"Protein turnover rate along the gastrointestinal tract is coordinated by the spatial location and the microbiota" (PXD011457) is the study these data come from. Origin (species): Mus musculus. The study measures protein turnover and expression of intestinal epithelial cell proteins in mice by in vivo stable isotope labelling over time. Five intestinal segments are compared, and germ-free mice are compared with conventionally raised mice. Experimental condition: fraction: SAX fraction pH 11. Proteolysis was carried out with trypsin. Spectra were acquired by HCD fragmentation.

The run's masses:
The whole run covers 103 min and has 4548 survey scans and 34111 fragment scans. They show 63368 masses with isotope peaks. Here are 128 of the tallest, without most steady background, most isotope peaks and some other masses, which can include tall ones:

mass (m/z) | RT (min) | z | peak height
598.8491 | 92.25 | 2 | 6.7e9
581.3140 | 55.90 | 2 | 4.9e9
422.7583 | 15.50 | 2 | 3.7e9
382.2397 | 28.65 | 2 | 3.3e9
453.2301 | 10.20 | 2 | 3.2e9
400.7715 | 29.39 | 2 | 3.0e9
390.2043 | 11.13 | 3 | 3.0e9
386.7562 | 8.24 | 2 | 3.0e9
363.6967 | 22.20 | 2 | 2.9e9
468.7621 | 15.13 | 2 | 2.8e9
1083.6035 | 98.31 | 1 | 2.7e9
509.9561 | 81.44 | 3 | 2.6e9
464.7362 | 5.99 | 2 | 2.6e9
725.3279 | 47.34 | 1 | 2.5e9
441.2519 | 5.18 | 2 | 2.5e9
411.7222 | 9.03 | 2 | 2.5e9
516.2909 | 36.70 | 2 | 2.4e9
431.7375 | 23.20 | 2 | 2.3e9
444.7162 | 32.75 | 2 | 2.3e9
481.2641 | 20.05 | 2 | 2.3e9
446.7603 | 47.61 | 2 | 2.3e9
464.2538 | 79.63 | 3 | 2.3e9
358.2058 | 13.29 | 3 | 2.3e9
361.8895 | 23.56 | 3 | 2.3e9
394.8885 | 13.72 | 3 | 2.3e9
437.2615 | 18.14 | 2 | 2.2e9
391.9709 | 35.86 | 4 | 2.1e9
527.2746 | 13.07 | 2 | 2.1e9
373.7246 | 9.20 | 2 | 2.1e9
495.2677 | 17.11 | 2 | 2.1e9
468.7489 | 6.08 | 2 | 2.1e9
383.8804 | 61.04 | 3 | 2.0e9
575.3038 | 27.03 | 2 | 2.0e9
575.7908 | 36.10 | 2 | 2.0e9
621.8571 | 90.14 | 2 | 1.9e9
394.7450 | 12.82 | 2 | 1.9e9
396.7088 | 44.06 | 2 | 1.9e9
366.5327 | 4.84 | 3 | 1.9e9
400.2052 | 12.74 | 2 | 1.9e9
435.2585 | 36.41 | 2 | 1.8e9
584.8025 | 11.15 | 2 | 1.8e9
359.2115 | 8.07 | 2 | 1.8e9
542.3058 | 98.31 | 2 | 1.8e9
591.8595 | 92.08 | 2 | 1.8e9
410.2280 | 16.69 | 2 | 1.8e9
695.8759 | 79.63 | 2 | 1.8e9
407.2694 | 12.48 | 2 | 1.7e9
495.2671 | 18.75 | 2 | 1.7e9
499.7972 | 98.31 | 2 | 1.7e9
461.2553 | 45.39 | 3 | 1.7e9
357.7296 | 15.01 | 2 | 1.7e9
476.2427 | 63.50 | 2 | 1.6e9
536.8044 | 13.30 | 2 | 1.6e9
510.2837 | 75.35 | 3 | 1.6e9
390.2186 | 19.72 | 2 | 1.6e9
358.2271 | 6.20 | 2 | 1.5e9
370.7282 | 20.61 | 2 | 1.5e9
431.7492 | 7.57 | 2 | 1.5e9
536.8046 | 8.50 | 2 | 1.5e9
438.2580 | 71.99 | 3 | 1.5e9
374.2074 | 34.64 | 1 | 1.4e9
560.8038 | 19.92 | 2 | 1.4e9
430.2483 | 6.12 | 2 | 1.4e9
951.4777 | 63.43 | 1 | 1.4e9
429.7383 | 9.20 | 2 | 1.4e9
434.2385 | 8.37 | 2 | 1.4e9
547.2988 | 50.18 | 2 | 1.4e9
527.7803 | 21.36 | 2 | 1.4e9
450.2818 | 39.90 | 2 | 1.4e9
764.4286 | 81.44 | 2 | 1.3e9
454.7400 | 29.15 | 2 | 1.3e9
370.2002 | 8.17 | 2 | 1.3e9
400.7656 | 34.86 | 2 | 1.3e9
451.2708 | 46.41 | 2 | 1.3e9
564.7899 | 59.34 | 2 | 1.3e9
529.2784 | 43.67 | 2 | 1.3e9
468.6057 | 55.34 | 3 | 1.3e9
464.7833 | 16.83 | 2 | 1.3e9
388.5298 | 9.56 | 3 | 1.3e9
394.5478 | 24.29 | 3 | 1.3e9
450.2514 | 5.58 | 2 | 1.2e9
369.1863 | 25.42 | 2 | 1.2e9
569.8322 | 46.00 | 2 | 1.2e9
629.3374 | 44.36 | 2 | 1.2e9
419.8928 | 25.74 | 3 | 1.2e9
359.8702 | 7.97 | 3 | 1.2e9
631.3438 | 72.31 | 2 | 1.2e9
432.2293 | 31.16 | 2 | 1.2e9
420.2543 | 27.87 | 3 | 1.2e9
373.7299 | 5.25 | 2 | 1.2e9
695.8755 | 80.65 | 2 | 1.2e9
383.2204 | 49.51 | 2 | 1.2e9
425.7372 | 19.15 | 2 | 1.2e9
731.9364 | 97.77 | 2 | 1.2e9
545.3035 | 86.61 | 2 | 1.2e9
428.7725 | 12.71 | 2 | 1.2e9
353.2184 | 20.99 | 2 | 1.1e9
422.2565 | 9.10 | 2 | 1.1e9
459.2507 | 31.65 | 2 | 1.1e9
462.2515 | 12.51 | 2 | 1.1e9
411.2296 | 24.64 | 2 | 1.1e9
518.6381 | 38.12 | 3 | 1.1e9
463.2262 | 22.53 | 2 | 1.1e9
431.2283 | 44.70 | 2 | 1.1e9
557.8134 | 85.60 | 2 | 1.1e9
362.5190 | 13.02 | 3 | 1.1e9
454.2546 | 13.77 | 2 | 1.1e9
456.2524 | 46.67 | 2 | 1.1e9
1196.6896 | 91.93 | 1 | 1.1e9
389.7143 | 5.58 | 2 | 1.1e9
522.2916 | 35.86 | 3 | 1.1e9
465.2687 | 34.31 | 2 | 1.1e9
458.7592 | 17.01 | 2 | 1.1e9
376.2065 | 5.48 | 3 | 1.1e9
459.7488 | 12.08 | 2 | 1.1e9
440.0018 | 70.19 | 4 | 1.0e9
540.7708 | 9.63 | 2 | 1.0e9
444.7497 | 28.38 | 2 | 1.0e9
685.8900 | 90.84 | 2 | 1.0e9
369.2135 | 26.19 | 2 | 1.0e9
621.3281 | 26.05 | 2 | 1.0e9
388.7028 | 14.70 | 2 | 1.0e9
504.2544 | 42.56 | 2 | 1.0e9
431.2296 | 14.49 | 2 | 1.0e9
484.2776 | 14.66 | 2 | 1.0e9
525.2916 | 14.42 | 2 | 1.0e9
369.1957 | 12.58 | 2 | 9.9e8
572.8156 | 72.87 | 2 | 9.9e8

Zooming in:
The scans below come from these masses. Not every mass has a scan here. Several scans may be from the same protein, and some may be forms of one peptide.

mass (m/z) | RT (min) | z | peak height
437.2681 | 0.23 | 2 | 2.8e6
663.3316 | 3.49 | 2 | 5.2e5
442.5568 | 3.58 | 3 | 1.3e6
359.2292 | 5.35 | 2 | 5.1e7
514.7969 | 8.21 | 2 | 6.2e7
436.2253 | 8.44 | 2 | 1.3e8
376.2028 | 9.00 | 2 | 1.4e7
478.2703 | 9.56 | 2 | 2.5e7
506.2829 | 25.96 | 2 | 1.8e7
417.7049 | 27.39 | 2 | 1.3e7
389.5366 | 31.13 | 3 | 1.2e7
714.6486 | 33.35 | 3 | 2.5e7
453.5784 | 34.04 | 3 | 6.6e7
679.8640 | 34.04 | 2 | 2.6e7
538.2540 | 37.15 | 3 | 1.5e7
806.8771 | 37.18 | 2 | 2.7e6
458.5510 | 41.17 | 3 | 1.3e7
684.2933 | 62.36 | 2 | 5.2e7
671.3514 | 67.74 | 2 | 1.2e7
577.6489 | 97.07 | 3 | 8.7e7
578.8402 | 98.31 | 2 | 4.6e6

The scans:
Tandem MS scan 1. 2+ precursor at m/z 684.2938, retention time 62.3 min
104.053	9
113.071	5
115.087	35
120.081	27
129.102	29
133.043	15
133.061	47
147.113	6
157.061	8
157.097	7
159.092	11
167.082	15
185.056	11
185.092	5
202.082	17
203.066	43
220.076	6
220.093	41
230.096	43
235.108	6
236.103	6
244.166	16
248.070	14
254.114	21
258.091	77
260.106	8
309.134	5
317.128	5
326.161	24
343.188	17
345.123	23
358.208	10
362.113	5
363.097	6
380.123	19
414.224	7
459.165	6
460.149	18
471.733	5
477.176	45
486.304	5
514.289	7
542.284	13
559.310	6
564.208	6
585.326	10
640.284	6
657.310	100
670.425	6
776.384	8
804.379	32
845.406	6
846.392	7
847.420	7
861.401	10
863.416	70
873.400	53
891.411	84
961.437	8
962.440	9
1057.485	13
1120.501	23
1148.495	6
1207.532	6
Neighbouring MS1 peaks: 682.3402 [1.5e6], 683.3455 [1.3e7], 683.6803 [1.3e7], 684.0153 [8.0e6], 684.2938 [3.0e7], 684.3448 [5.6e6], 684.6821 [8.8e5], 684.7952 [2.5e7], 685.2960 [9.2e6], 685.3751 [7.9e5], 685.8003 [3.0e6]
Hits:
  WRAQDFSPC(cam)SN, 99%
Source protein: Mucin-2 (Fcgbp, E9Q9C6)
Fragment matches: y1 +N at 133.061, y2 +S at 220.093, y3 +C(cam) at 380.123, y4 +P at 477.176, y5 +S at 564.208, b2 +WR at 343.188, b3 +A at 414.224, b4 +Q at 542.284, b5 +D at 657.310, b6 +F at 804.379, b7 +S at 891.411, b9 +PC(cam) at 1148.495, y2-H2O at 202.082, y2-NH3 at 203.066, y3-H2O at 362.113, y3-NH3 at 363.097, y4-H2O at 459.165, y4-NH3 at 460.149, b2-NH3 at 326.161, b5-NH3 at 640.284, b7-H2O at 873.400, a4 at 514.289, a6 at 776.384, a7 at 863.416, a9 at 1120.501, SP-CO internal at 157.097, SP-H2O internal at 167.082, SP internal at 185.092, C(cam)S-CO internal at 220.076, PC(cam)-CO internal at 230.096, FS internal at 235.108, C(cam)S internal at 248.070, PC(cam) internal at 258.091, SPC(cam) internal at 345.123, imm. F at 120.081, imm. C(cam) at 133.043, imm. W at 159.092
Probably co-isolated: ENERFLGDSAAGMAIKNPK (3+, m/z 683.35): y1 at 147.113, y2 at 244.166, y3 at 358.208, y4 at 486.304, y6 at 670.425, b8 at 961.437

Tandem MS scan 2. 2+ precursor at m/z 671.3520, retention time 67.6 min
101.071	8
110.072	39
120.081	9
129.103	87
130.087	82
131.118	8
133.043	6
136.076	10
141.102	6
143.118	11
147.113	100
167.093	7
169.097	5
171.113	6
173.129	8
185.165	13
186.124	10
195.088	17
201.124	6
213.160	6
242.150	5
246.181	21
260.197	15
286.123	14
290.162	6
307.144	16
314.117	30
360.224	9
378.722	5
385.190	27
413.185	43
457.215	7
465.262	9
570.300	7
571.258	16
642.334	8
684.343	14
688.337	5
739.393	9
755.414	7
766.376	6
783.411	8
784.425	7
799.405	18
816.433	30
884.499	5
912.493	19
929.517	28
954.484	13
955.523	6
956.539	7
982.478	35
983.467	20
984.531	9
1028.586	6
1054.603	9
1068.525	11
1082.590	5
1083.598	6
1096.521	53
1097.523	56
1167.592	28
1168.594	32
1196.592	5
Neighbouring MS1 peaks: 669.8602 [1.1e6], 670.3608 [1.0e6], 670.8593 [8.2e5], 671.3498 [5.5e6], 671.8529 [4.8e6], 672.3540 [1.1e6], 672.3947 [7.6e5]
Hits:
  C(pyrocam)GLVIGRGGENVK, 70%
  something else, 30%
Source protein: Far upstream element-binding protein 2 (Khsrp, Q3U0V1), if the peptide is right
Fragment matches: y1 +K at 147.113, y2 +V at 246.181, y3 +N at 360.224, y8 at 816.433, y9 +I at 929.517, y9^2 at 465.262, y10 +V at 1028.586, b3 +C(pyrocam)GL at 314.117, b4 +V at 413.185, b7 +IGR at 739.393, b10 +GGE at 982.478, b11 +N at 1096.521, y1-H2O at 129.103, y1-NH3 at 130.087, y8-NH3 at 799.405, y9-NH3 at 912.493, a3 at 286.123, a4 at 385.190, a10 at 954.484, a11 at 1068.525, GL-CO internal at 143.118, GL internal at 171.113, LV-CO internal at 185.165, LV internal at 213.160, b11 M+1 at 1097.523

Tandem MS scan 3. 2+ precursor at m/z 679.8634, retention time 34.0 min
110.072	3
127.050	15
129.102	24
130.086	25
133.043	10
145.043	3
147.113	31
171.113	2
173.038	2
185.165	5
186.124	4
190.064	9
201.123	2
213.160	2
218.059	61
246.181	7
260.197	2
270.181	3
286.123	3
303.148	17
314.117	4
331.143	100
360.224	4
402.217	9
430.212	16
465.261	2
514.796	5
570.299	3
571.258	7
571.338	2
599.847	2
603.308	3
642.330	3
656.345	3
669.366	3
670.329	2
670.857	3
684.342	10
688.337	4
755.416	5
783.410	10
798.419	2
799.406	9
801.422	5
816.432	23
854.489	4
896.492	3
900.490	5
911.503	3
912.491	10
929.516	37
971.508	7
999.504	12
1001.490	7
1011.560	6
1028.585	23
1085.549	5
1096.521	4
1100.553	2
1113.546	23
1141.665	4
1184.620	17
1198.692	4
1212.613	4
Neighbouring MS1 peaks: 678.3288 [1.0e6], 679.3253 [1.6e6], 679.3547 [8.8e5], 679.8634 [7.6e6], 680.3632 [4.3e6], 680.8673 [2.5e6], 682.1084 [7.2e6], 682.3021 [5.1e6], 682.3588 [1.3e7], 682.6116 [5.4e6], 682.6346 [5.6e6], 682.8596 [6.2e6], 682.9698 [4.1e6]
Hits:
  C(cam)GLVIGRGGENVK, 99%
Source protein: Far upstream element-binding protein 2 (Khsrp, Q3U0V1)
Fragment matches: y1 +K at 147.113, y2 +V at 246.181, y3 +N at 360.224, y6 +GGE at 603.308, y8 +GR at 816.432, y9 +I at 929.516, y9^2 at 465.261, y10 +V at 1028.585, y10^2 at 514.796, y11 +L at 1141.665, y11^2 at 571.338, y12 +G at 1198.692, y12^2 at 599.847, b2 +C(cam)G at 218.059, b3 +L at 331.143, b4 +V at 430.212, b10 at 999.504, b11 +N at 1113.546, b12 +V at 1212.613, y1-H2O at 129.102, y1-NH3 at 130.086, y8-H2O at 798.419, y8-NH3 at 799.406, y9-H2O at 911.503, y9-NH3 at 912.491, y10-NH3 at 1011.560, b11-NH3 at 1096.521, a1 at 133.043, a2 at 190.064, a3 at 303.148, a4 at 402.217, a10 at 971.508, a11 at 1085.549, a12 at 1184.620, parent-H2O^2 at 670.857, GL internal at 171.113, LV-CO internal at 185.165, LV internal at 213.160, GLV internal at 270.181

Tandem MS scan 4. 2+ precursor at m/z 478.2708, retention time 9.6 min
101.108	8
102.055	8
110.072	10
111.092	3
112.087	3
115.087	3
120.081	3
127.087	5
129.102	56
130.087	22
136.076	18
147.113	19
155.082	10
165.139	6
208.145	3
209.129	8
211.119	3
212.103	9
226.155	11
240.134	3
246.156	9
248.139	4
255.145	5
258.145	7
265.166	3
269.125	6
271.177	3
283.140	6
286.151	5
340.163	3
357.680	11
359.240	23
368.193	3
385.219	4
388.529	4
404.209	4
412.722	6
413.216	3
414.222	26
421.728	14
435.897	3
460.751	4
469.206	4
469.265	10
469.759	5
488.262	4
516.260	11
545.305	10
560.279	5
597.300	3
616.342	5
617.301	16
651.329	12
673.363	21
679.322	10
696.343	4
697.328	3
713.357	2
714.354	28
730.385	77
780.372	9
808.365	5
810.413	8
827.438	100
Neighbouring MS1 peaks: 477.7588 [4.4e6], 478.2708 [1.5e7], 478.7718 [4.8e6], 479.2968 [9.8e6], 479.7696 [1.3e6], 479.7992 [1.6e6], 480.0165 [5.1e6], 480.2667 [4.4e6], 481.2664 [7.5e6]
Hits:
  KPGGAGEARL, 99%
Source protein: 1-acyl-sn-glycerol-3-phosphate acyltransferase alpha (Agpat1, O35083)
Fragment matches: y3 +ARL at 359.240, y5 +GE at 545.305, y6 +A at 616.342, y7 +G at 673.363, y8 +G at 730.385, y9 +P at 827.438, y9^2 at 414.222, b2 +KP at 226.155, b7 at 597.300, b9^2 +AR at 412.722, y2-NH3 at 271.177, y8-NH3 at 713.357, y9-NH3 at 810.413, b2-H2O at 208.145, b2-NH3 at 209.129, b3-H2O at 265.166, b9-NH3^2 at 404.209, a1 at 101.108, parent-H2O^2 at 469.265, parent-NH3^2 at 469.759, PG-CO internal at 127.087, PG internal at 155.082, PGG internal at 212.103, PGGA internal at 283.140, PGGAG internal at 340.163, PGGAGE internal at 469.206, imm. E at 102.055, imm. R-NH3 at 112.087

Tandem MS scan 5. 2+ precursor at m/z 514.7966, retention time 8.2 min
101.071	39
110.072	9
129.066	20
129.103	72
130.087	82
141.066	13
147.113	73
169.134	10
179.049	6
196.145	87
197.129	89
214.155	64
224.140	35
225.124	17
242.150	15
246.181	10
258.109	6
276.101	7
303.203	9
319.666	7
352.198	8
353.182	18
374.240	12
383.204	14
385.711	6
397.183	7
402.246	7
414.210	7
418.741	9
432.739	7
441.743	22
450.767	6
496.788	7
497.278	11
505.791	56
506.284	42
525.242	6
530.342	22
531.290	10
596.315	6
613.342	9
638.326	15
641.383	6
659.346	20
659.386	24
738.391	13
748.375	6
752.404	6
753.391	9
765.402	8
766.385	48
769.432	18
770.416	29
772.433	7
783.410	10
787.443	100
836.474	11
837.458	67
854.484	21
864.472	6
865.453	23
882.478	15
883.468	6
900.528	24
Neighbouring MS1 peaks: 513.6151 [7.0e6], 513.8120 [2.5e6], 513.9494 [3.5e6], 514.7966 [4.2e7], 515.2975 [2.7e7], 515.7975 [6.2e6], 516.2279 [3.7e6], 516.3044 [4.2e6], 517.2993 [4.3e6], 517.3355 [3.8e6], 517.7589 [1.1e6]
Hits:
  QLQERAGVK, 99%
Source protein: Far upstream element-binding protein 2 (Khsrp, Q3U0V1) (or a close relative)
Fragment matches: y1 +K at 147.113, y2 +V at 246.181, y3 +G at 303.203, y4 +A at 374.240, y5 +R at 530.342, y6 +E at 659.386, y7 +Q at 787.443, y8 +L at 900.528, y8^2 at 450.767, b2 +QL at 242.150, b7 at 783.410, b8 +V at 882.478, b8^2 at 441.743, y1-H2O at 129.103, y1-NH3 at 130.087, y7-H2O at 769.432, y7-NH3 at 770.416, y7-NH3^2 at 385.711, b2-H2O at 224.140, b2-NH3 at 225.124, b3-H2O at 352.198, b3-NH3 at 353.182, b5-NH3 at 638.326, b5-NH3^2 at 319.666, b7-H2O at 765.402, b7-NH3 at 766.385, b7-H2O^2 at 383.204, b8-H2O at 864.472, b8-NH3 at 865.453, b8-H2O^2 at 432.739, a1 at 101.071, a2 at 214.155, a8 at 854.484, parent-H2O^2 at 505.791, parent-NH3^2 at 506.284, AG internal at 129.066, QE internal at 258.109, QER internal at 414.210

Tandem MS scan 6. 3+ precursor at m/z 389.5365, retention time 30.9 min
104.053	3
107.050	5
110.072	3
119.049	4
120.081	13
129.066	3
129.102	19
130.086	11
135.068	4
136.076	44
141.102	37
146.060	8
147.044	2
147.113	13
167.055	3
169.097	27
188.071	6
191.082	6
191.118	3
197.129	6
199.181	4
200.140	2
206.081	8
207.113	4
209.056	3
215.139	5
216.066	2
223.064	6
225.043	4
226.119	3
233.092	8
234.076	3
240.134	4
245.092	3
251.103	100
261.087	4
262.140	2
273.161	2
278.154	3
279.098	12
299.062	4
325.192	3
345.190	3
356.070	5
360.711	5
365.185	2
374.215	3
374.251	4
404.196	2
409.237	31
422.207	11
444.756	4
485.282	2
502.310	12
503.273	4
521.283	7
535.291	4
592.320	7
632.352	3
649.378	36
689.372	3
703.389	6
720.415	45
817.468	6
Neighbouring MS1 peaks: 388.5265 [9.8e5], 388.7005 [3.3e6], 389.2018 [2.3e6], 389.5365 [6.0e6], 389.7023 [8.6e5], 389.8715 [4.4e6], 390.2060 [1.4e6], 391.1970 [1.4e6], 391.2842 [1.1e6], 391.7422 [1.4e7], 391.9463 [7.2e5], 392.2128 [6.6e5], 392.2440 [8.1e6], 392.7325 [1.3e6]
Hits:
  DYAPAFQRAK, 99%
Source protein: Galactose-3-O-sulfotransferase 2 (Gal3st2, Q6XQH0)
Fragment matches: y1 +K at 147.113, y3 +RA at 374.251, y4 +Q at 502.310, y5 +F at 649.378, y5^2 at 325.192, y6 +A at 720.415, y6^2 at 360.711, y7 +P at 817.468, y7^2 at 409.237, y7^3 at 273.161, y8^2 +A at 444.756, b2 +DY at 279.098, y1-H2O at 129.102, y1-NH3 at 130.086, y2-H2O at 200.140, y4-NH3 at 485.282, y5-NH3 at 632.352, y6-NH3 at 703.389, b2-H2O at 261.087, a2 at 251.103, AP-CO internal at 141.102, AP internal at 169.097, APA internal at 240.134, AFQR internal at 503.273, imm. F at 120.081, imm. Y at 136.076

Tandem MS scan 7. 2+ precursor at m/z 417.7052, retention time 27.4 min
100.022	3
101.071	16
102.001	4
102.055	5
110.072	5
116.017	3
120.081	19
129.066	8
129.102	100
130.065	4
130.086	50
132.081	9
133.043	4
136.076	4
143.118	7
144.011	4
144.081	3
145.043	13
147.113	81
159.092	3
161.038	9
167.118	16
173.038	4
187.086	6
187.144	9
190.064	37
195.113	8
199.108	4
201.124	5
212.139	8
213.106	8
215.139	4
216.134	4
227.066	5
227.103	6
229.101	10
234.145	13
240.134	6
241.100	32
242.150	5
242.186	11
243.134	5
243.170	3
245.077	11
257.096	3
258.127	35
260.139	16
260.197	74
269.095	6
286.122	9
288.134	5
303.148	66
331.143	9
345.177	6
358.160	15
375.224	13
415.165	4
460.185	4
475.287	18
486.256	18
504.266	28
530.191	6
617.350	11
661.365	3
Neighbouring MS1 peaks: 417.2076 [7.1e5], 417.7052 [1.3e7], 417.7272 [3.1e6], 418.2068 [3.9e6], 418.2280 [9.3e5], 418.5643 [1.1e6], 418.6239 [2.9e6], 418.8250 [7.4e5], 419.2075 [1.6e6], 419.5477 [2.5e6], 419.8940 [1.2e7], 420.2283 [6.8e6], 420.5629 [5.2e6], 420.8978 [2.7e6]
Hits:
  LC(cam)GEDLK, 80%
  something else, 20%
Source protein: Ras-responsive element-binding protein 1 (Rreb1, Q3UH06), if the peptide is right
Fragment matches: y1 +K at 147.113, y2 +L at 260.197, y3 +D at 375.224, y4 +E at 504.266, b3 +LC(cam)G at 331.143, b4 +E at 460.185, y1-H2O at 129.102, y1-NH3 at 130.086, y2-H2O at 242.186, y2-NH3 at 243.170, y4-H2O at 486.256, a3 at 303.148, EDL internal at 358.160, imm. E at 102.055, imm. C(cam) at 133.043

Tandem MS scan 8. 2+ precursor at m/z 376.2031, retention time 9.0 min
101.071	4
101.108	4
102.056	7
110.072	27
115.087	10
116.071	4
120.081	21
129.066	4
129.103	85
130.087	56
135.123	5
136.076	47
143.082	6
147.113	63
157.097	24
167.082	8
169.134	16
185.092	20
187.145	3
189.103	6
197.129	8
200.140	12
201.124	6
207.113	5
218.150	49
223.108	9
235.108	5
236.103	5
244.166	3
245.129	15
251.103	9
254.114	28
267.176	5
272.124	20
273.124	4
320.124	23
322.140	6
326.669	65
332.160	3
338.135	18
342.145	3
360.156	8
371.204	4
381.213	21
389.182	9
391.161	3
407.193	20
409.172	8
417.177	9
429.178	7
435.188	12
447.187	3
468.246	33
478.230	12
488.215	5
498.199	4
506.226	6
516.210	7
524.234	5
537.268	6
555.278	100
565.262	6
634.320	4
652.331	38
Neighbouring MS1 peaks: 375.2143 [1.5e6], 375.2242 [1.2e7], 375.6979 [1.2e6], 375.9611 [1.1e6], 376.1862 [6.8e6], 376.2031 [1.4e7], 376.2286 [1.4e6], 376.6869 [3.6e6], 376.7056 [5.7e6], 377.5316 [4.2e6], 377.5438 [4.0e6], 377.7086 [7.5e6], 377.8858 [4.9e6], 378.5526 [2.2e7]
Hits:
  VPSSYAK, 99%
Source protein: Mucin-2 (Fcgbp, E9Q9C6)
Fragment matches: y1 +K at 147.113, y2 +A at 218.150, y3 +Y at 381.213, y4 +S at 468.246, y5 +S at 555.278, y6 +P at 652.331, y6^2 at 326.669, b2 +VP at 197.129, y1-H2O at 129.103, y1-NH3 at 130.087, y2-H2O at 200.140, y2-NH3 at 201.124, y5-H2O at 537.268, y6-H2O at 634.320, a2 at 169.134, PS-CO internal at 157.097, PS-H2O internal at 167.082, PS internal at 185.092, YA-CO internal at 207.113, SY-CO internal at 223.108, YA internal at 235.108, SY internal at 251.103, PSS-H2O internal at 254.114, PSS internal at 272.124, SSY-H2O internal at 320.124, SYA internal at 322.140, SSY internal at 338.135, SSYA internal at 409.172, PSSY internal at 435.188, PSSYA internal at 506.226, imm. K at 101.108, imm. Y at 136.076

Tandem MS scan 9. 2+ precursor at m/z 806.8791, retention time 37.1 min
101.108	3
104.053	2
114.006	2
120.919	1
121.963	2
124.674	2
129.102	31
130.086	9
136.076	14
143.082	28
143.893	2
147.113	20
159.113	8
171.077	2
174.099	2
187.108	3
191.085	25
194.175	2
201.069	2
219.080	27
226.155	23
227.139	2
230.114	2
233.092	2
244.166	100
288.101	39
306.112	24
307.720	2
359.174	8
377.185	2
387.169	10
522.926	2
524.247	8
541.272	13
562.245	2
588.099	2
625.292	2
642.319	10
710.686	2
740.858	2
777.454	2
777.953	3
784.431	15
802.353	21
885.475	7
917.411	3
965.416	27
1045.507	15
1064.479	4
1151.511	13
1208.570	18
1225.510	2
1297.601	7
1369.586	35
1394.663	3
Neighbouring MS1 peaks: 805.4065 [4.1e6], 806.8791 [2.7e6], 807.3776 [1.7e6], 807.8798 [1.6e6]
Hits:
  SMSVYC(cam)TPTRADPK, 99%
Source protein: Sarcoplasmic/endoplasmic reticulum calcium ATPase 3 (Atp2a3, Q64518)
Fragment matches: y1 +K at 147.113, y2 +P at 244.166, y7 at 784.431, y8 +T at 885.475, y9 +C(cam) at 1045.507, y10 +Y at 1208.570, y12 +SV at 1394.663, b2 +SM at 219.080, b3 +S at 306.112, b12 at 1369.586, y1-H2O at 129.102, y1-NH3 at 130.086, y2-H2O at 226.155, y2-NH3 at 227.139, b2-H2O at 201.069, b3-H2O at 288.101, b4-H2O at 387.169, a2 at 191.085, SV-CO internal at 159.113, SV internal at 187.108, PTRAD internal at 541.272, imm. K at 101.108, imm. M at 104.053, imm. Y at 136.076

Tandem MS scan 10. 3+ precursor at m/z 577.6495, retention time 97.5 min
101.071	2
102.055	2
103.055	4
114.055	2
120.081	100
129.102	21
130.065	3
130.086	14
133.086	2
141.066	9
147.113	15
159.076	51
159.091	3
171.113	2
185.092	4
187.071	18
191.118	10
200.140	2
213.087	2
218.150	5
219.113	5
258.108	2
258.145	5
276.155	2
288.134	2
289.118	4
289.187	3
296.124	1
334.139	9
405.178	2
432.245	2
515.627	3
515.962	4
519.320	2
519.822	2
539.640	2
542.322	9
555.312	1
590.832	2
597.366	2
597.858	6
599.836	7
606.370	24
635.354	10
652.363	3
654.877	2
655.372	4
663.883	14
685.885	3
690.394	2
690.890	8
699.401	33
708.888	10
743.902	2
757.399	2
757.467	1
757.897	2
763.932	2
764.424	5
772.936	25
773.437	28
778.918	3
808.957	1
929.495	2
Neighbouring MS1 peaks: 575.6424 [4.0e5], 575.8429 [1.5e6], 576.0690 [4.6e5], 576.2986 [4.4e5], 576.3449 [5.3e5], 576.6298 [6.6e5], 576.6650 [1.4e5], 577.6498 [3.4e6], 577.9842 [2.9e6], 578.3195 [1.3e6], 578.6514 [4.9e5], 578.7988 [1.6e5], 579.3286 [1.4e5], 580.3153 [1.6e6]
Hits:
  DAFADAVQRARQIAAK, 99%
Source protein: Far upstream element-binding protein 2 (Khsrp, Q3U0V1)
Fragment matches: y1 +K at 147.113, y2 +A at 218.150, y3 +A at 289.187, y7 at 757.467, y11^2 at 606.370, y12^2 +D at 663.883, y13^2 +A at 699.401, y14^2 +F at 772.936, y14^3 at 515.627, b2 +DA at 187.071, b3 +F at 334.139, b4 +A at 405.178, b14^2 at 757.399, y1-H2O at 129.102, y1-NH3 at 130.086, y2-H2O at 200.140, y11-NH3^2 at 597.858, y12-H2O^2 at 654.877, y12-NH3^2 at 655.372, y13-H2O^2 at 690.394, y13-NH3^2 at 690.890, y14-H2O^2 at 763.932, y14-NH3^2 at 764.424, a2 at 159.076, AV internal at 171.113, AF-CO internal at 191.118, AF internal at 219.113, ADA internal at 258.108, imm. Q at 101.071, imm. F at 120.081, y14^3 M+1 at 515.962, b14^2 M+1 at 757.897, y14^2 M+1 at 773.437

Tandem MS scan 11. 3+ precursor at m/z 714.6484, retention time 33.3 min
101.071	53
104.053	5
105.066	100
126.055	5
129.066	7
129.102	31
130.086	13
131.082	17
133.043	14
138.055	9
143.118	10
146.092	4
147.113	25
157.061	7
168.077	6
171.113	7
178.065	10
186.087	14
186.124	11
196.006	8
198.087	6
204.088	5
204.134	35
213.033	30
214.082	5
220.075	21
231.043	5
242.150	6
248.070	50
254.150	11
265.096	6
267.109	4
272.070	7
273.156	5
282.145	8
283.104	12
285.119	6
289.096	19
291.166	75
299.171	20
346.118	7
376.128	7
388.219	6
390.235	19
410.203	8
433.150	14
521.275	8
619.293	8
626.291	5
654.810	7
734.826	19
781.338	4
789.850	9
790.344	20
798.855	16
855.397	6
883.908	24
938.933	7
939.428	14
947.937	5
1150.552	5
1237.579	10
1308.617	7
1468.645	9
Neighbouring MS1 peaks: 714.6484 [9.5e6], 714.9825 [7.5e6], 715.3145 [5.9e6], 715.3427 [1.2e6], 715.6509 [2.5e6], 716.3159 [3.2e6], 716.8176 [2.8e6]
Hits:
  SC(cam)QGIQC(cam)ASGQRC(cam)QMVSGK, 99%
Source protein: Mucin-2 (Fcgbp, E9Q9C6)
Fragment matches: y1 +K at 147.113, y2 +G at 204.134, y3 +S at 291.166, y4 +V at 390.235, y5 +M at 521.275, y10 at 1150.552, y11 +S at 1237.579, y11^2 at 619.293, y12 +A at 1308.617, y12^2 at 654.810, y13 +C(cam) at 1468.645, y13^2 at 734.826, y14^2 +Q at 798.855, y15^2 +I at 855.397, y16^2 +G at 883.908, y17^2 +Q at 947.937, b2 +SC(cam) at 248.070, b3 +Q at 376.128, b4 +G at 433.150, y1-H2O at 129.102, y1-NH3 at 130.086, y2-H2O at 186.124, y3-H2O at 273.156, y14-H2O^2 at 789.850, y14-NH3^2 at 790.344, y17-H2O^2 at 938.933, y17-NH3^2 at 939.428, a2 at 220.075, GI-CO internal at 143.118, GI internal at 171.113, QG internal at 186.087, IQ internal at 242.150, C(cam)Q internal at 289.096, QGI internal at 299.171, C(cam)QG internal at 346.118, imm. Q at 101.071, imm. M at 104.053, imm. C(cam) at 133.043

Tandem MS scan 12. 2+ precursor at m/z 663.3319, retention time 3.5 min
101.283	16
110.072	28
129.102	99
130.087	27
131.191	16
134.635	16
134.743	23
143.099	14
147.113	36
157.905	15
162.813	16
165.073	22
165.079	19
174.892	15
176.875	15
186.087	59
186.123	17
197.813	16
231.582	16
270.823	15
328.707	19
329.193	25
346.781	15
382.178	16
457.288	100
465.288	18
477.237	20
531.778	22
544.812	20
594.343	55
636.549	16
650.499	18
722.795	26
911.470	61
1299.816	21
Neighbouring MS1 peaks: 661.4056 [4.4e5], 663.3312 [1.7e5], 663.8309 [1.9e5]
Hits:
  GQTQSTEHPGRK, 90%
Source protein: Protein DOP1B (Dop1b, Q3UHQ6)
Fragment matches: y1 +K at 147.113, y4 +PGR at 457.288, y5 +H at 594.343, y8 +STE at 911.470, b2 +GQ at 186.087, y1-H2O at 129.102, y1-NH3 at 130.087, imm. H at 110.072

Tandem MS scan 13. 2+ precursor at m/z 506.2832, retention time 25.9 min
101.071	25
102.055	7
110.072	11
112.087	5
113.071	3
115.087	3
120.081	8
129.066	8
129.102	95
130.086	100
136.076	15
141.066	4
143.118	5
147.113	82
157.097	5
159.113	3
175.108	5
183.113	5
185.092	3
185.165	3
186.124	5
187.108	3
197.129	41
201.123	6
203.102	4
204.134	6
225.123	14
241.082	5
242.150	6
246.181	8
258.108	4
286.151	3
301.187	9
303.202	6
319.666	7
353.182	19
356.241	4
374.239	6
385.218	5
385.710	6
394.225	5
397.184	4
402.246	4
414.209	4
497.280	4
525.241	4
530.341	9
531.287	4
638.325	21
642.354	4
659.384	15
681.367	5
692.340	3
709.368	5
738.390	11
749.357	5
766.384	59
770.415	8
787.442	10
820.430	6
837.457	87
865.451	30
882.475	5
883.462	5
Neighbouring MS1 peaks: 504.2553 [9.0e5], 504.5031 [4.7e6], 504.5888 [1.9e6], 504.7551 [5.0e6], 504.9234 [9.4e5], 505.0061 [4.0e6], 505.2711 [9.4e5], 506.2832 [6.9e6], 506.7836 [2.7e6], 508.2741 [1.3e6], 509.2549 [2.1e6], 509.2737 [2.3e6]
Relative to scan 5, the neutral mass is about 17.03 Da lighter. The peaks in common include scan 5's y1, y2, y3, y4, y5, y6 and y7. Moved by the same mass: that scan's b2 to 225.123, b7 to 766.384, b8 to 865.451.
Hits:
  (pyro)-QLQERAGVK, 99%
Source protein: Far upstream element-binding protein 2 (Khsrp, Q3U0V1) (or a close relative)
Fragment matches: y1 +K at 147.113, y2 +V at 246.181, y3 +G at 303.202, y4 +A at 374.239, y5 +R at 530.341, y6 +E at 659.384, y7 +Q at 787.442, y7^2 at 394.225, b2 +(pyro)-QL at 225.123, b3 +Q at 353.182, b5 +ER at 638.325, b5^2 at 319.666, b6 +A at 709.368, b7 +G at 766.384, b8 +V at 865.451, y1-H2O at 129.102, y1-NH3 at 130.086, y6-NH3 at 642.354, y7-NH3 at 770.415, y7-H2O^2 at 385.218, y7-NH3^2 at 385.710, b6-NH3 at 692.340, b7-NH3 at 749.357, a2 at 197.129, a6 at 681.367, a7 at 738.390, a8 at 837.457, parent-H2O^2 at 497.280, AG internal at 129.066, GV internal at 157.097, LQ internal at 242.150, QE internal at 258.108, ER internal at 286.151, QER internal at 414.209, imm. Q at 101.071, imm. E at 102.055, imm. R-NH3 at 112.087

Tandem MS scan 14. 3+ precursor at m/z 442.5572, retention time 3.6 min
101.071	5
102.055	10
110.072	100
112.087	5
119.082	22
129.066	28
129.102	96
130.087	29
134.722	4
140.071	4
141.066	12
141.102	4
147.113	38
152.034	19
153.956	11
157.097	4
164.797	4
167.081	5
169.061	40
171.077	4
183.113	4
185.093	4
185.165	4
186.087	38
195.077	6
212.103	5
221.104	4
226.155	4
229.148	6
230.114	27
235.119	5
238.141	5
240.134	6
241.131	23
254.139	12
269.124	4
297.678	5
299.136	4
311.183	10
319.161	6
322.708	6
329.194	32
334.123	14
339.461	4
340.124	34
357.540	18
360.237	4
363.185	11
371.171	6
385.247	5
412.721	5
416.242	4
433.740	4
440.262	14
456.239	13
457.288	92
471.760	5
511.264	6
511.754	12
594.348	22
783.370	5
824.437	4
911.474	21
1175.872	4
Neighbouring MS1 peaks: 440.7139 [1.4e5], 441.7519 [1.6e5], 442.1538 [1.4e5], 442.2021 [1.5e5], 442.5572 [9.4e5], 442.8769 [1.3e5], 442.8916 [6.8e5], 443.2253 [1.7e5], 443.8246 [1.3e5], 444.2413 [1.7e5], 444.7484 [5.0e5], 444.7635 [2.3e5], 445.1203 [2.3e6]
The same neutral mass as scan 12, at another charge and at about the same time. Recurring here: that scan's b2, y1, y4, y5 and y8.
Hits:
  GQTQSTEHPGRK, 99%
Source protein: Protein DOP1B (Dop1b, Q3UHQ6)
Fragment matches: y1 +K at 147.113, y3 +GR at 360.237, y4 +P at 457.288, y4^2 at 229.148, y5 +H at 594.348, y5^2 at 297.678, y7 +TE at 824.437, y7^2 at 412.721, y8 +S at 911.474, y8^2 at 456.239, b2 +GQ at 186.087, y1-H2O at 129.102, y1-NH3 at 130.087, y4-NH3 at 440.262, y9-H2O^2 at 511.264, y9-NH3^2 at 511.754, b2-NH3 at 169.061, b3-H2O at 269.124, QT-H2O internal at 212.103, QT internal at 230.114, HP internal at 235.119, PGR internal at 311.183, imm. Q at 101.071, imm. E at 102.055, imm. H at 110.072, imm. R-NH3 at 112.087

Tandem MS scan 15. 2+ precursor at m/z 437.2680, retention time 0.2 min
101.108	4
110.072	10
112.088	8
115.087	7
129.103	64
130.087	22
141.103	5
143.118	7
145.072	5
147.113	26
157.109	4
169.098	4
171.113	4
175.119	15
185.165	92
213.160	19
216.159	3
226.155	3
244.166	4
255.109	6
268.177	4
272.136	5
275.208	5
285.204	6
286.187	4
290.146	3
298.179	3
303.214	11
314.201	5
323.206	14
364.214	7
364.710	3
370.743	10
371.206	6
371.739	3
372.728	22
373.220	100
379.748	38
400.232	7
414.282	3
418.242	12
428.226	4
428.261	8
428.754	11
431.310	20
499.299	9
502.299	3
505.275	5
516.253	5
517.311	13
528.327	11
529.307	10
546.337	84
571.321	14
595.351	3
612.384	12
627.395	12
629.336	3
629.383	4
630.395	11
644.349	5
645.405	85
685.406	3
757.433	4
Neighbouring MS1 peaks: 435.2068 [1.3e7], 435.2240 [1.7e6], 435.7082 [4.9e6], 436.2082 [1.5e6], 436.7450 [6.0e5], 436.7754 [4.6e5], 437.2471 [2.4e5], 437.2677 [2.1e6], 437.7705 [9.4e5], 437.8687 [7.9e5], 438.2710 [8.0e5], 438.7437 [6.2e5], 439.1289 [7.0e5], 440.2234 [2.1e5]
Hits:
  VIRSDRK, 99%
Source protein: Sarcoplasmic/endoplasmic reticulum calcium ATPase 3 (Atp2a3, Q64518)
Fragment matches: y1 +K at 147.113, y2 +R at 303.214, y3 +D at 418.242, y4 +S at 505.275, b2 +VI at 213.160, b5 +RSD at 571.321, b6^2 +R at 364.214, y1-H2O at 129.103, y1-NH3 at 130.087, y2-H2O at 285.204, y2-NH3 at 286.187, y3-H2O at 400.232, y5-NH3 at 644.349, y6-NH3 at 757.433, a2 at 185.165, parent-H2O^2 at 428.261, parent-NH3^2 at 428.754, imm. K at 101.108, imm. R-NH3 at 112.088

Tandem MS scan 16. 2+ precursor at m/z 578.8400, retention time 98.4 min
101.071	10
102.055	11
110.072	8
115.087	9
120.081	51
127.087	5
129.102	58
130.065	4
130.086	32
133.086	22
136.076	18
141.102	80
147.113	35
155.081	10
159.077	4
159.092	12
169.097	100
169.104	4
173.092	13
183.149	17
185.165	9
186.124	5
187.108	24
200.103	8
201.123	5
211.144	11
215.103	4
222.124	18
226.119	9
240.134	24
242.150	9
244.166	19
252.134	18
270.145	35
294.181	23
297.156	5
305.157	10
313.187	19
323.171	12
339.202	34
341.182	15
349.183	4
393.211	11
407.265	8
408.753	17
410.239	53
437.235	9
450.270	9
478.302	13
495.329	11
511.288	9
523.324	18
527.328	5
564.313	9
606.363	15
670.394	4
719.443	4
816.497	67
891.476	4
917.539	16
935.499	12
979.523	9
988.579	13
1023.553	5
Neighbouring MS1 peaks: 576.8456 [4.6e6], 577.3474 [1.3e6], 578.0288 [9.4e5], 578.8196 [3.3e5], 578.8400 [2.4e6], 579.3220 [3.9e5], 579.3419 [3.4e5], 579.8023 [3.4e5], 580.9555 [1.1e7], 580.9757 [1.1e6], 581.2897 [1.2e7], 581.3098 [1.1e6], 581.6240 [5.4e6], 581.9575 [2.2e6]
Hits:
  APATPLQAIFK, 99%
Source protein: Ras-responsive element-binding protein 1 (Rreb1, Q3UH06)
Fragment matches: y1 +K at 147.113, y2 +F at 294.181, y3 +I at 407.265, y4 +A at 478.302, y5 +Q at 606.363, y6 +L at 719.443, y7 +P at 816.497, y7^2 at 408.753, y8 +T at 917.539, y9 +A at 988.579, b2 +AP at 169.097, b3 +A at 240.134, b4 +T at 341.182, y1-H2O at 129.102, y1-NH3 at 130.086, y8-H2O^2 at 450.270, b3-H2O at 222.124, b4-H2O at 323.171, a2 at 141.102, a4 at 313.187, AT-H2O internal at 155.081, AT internal at 173.092, PL-CO internal at 183.149, QA internal at 200.103, PL internal at 211.144, LQ internal at 242.150, PAT-H2O internal at 252.134, PAT internal at 270.145, PLQ internal at 339.202, PLQA internal at 410.239, PLQAI internal at 523.324, PLQAIF internal at 670.394, imm. Q at 101.071, imm. F at 120.081

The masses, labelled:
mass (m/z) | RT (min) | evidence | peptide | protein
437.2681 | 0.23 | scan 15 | VIRSDRK | Atp2a3
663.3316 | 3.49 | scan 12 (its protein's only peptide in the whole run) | GQTQSTEHPGRK | Dop1b (rests on one peptide)
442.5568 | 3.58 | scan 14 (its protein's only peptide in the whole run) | GQTQSTEHPGRK | Dop1b (rests on one peptide)
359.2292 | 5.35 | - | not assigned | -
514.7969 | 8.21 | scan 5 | QLQERAGVK | Khsrp (or a close relative)
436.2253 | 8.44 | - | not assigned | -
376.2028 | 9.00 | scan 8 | VPSSYAK | Fcgbp
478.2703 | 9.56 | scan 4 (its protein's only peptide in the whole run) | KPGGAGEARL | Agpat1 (rests on one peptide)
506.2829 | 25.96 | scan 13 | (pyro)-QLQERAGVK | Khsrp (or a close relative)
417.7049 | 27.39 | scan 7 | LC(cam)GEDLK (uncertain) | Rreb1, if the peptide is right
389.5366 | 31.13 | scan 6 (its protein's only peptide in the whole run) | DYAPAFQRAK | Gal3st2 (rests on one peptide)
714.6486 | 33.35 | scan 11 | SC(cam)QGIQC(cam)ASGQRC(cam)QMVSGK | Fcgbp
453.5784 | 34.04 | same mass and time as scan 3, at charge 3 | C(cam)GLVIGRGGENVK | Khsrp
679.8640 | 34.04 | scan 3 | C(cam)GLVIGRGGENVK | Khsrp
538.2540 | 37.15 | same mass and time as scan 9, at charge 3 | SMSVYC(cam)TPTRADPK | Atp2a3
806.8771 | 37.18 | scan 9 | SMSVYC(cam)TPTRADPK | Atp2a3
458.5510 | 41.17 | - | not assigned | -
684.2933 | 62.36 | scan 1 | WRAQDFSPC(cam)SN | Fcgbp
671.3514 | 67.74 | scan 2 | C(pyrocam)GLVIGRGGENVK (uncertain) | Khsrp, if the peptide is right
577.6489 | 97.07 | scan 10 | DAFADAVQRARQIAAK | Khsrp
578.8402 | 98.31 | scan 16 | APATPLQAIFK | Rreb1

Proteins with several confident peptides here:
- Scans 1, 8 and 11: 3 peptides of Mucin-2 (Fcgbp, E9Q9C6). These scans cover residues 27-45, 575-581 and 2573-2583 of its 2583 residues.
- Scans 3, 5, 10 and 13: 3 peptides of Far upstream element-binding protein 2 (Khsrp, Q3U0V1). These scans cover residues 73-88, 259-267 and 437-449 of its 748 residues. 1 of the peptides could also come from a close relative. Scan 2 may belong here too.
- Scans 9 and 15: 2 peptides of Sarcoplasmic/endoplasmic reticulum calcium ATPase 3 (Atp2a3, Q64518). These scans cover residues 129-135 and 493-506 of its 999 residues.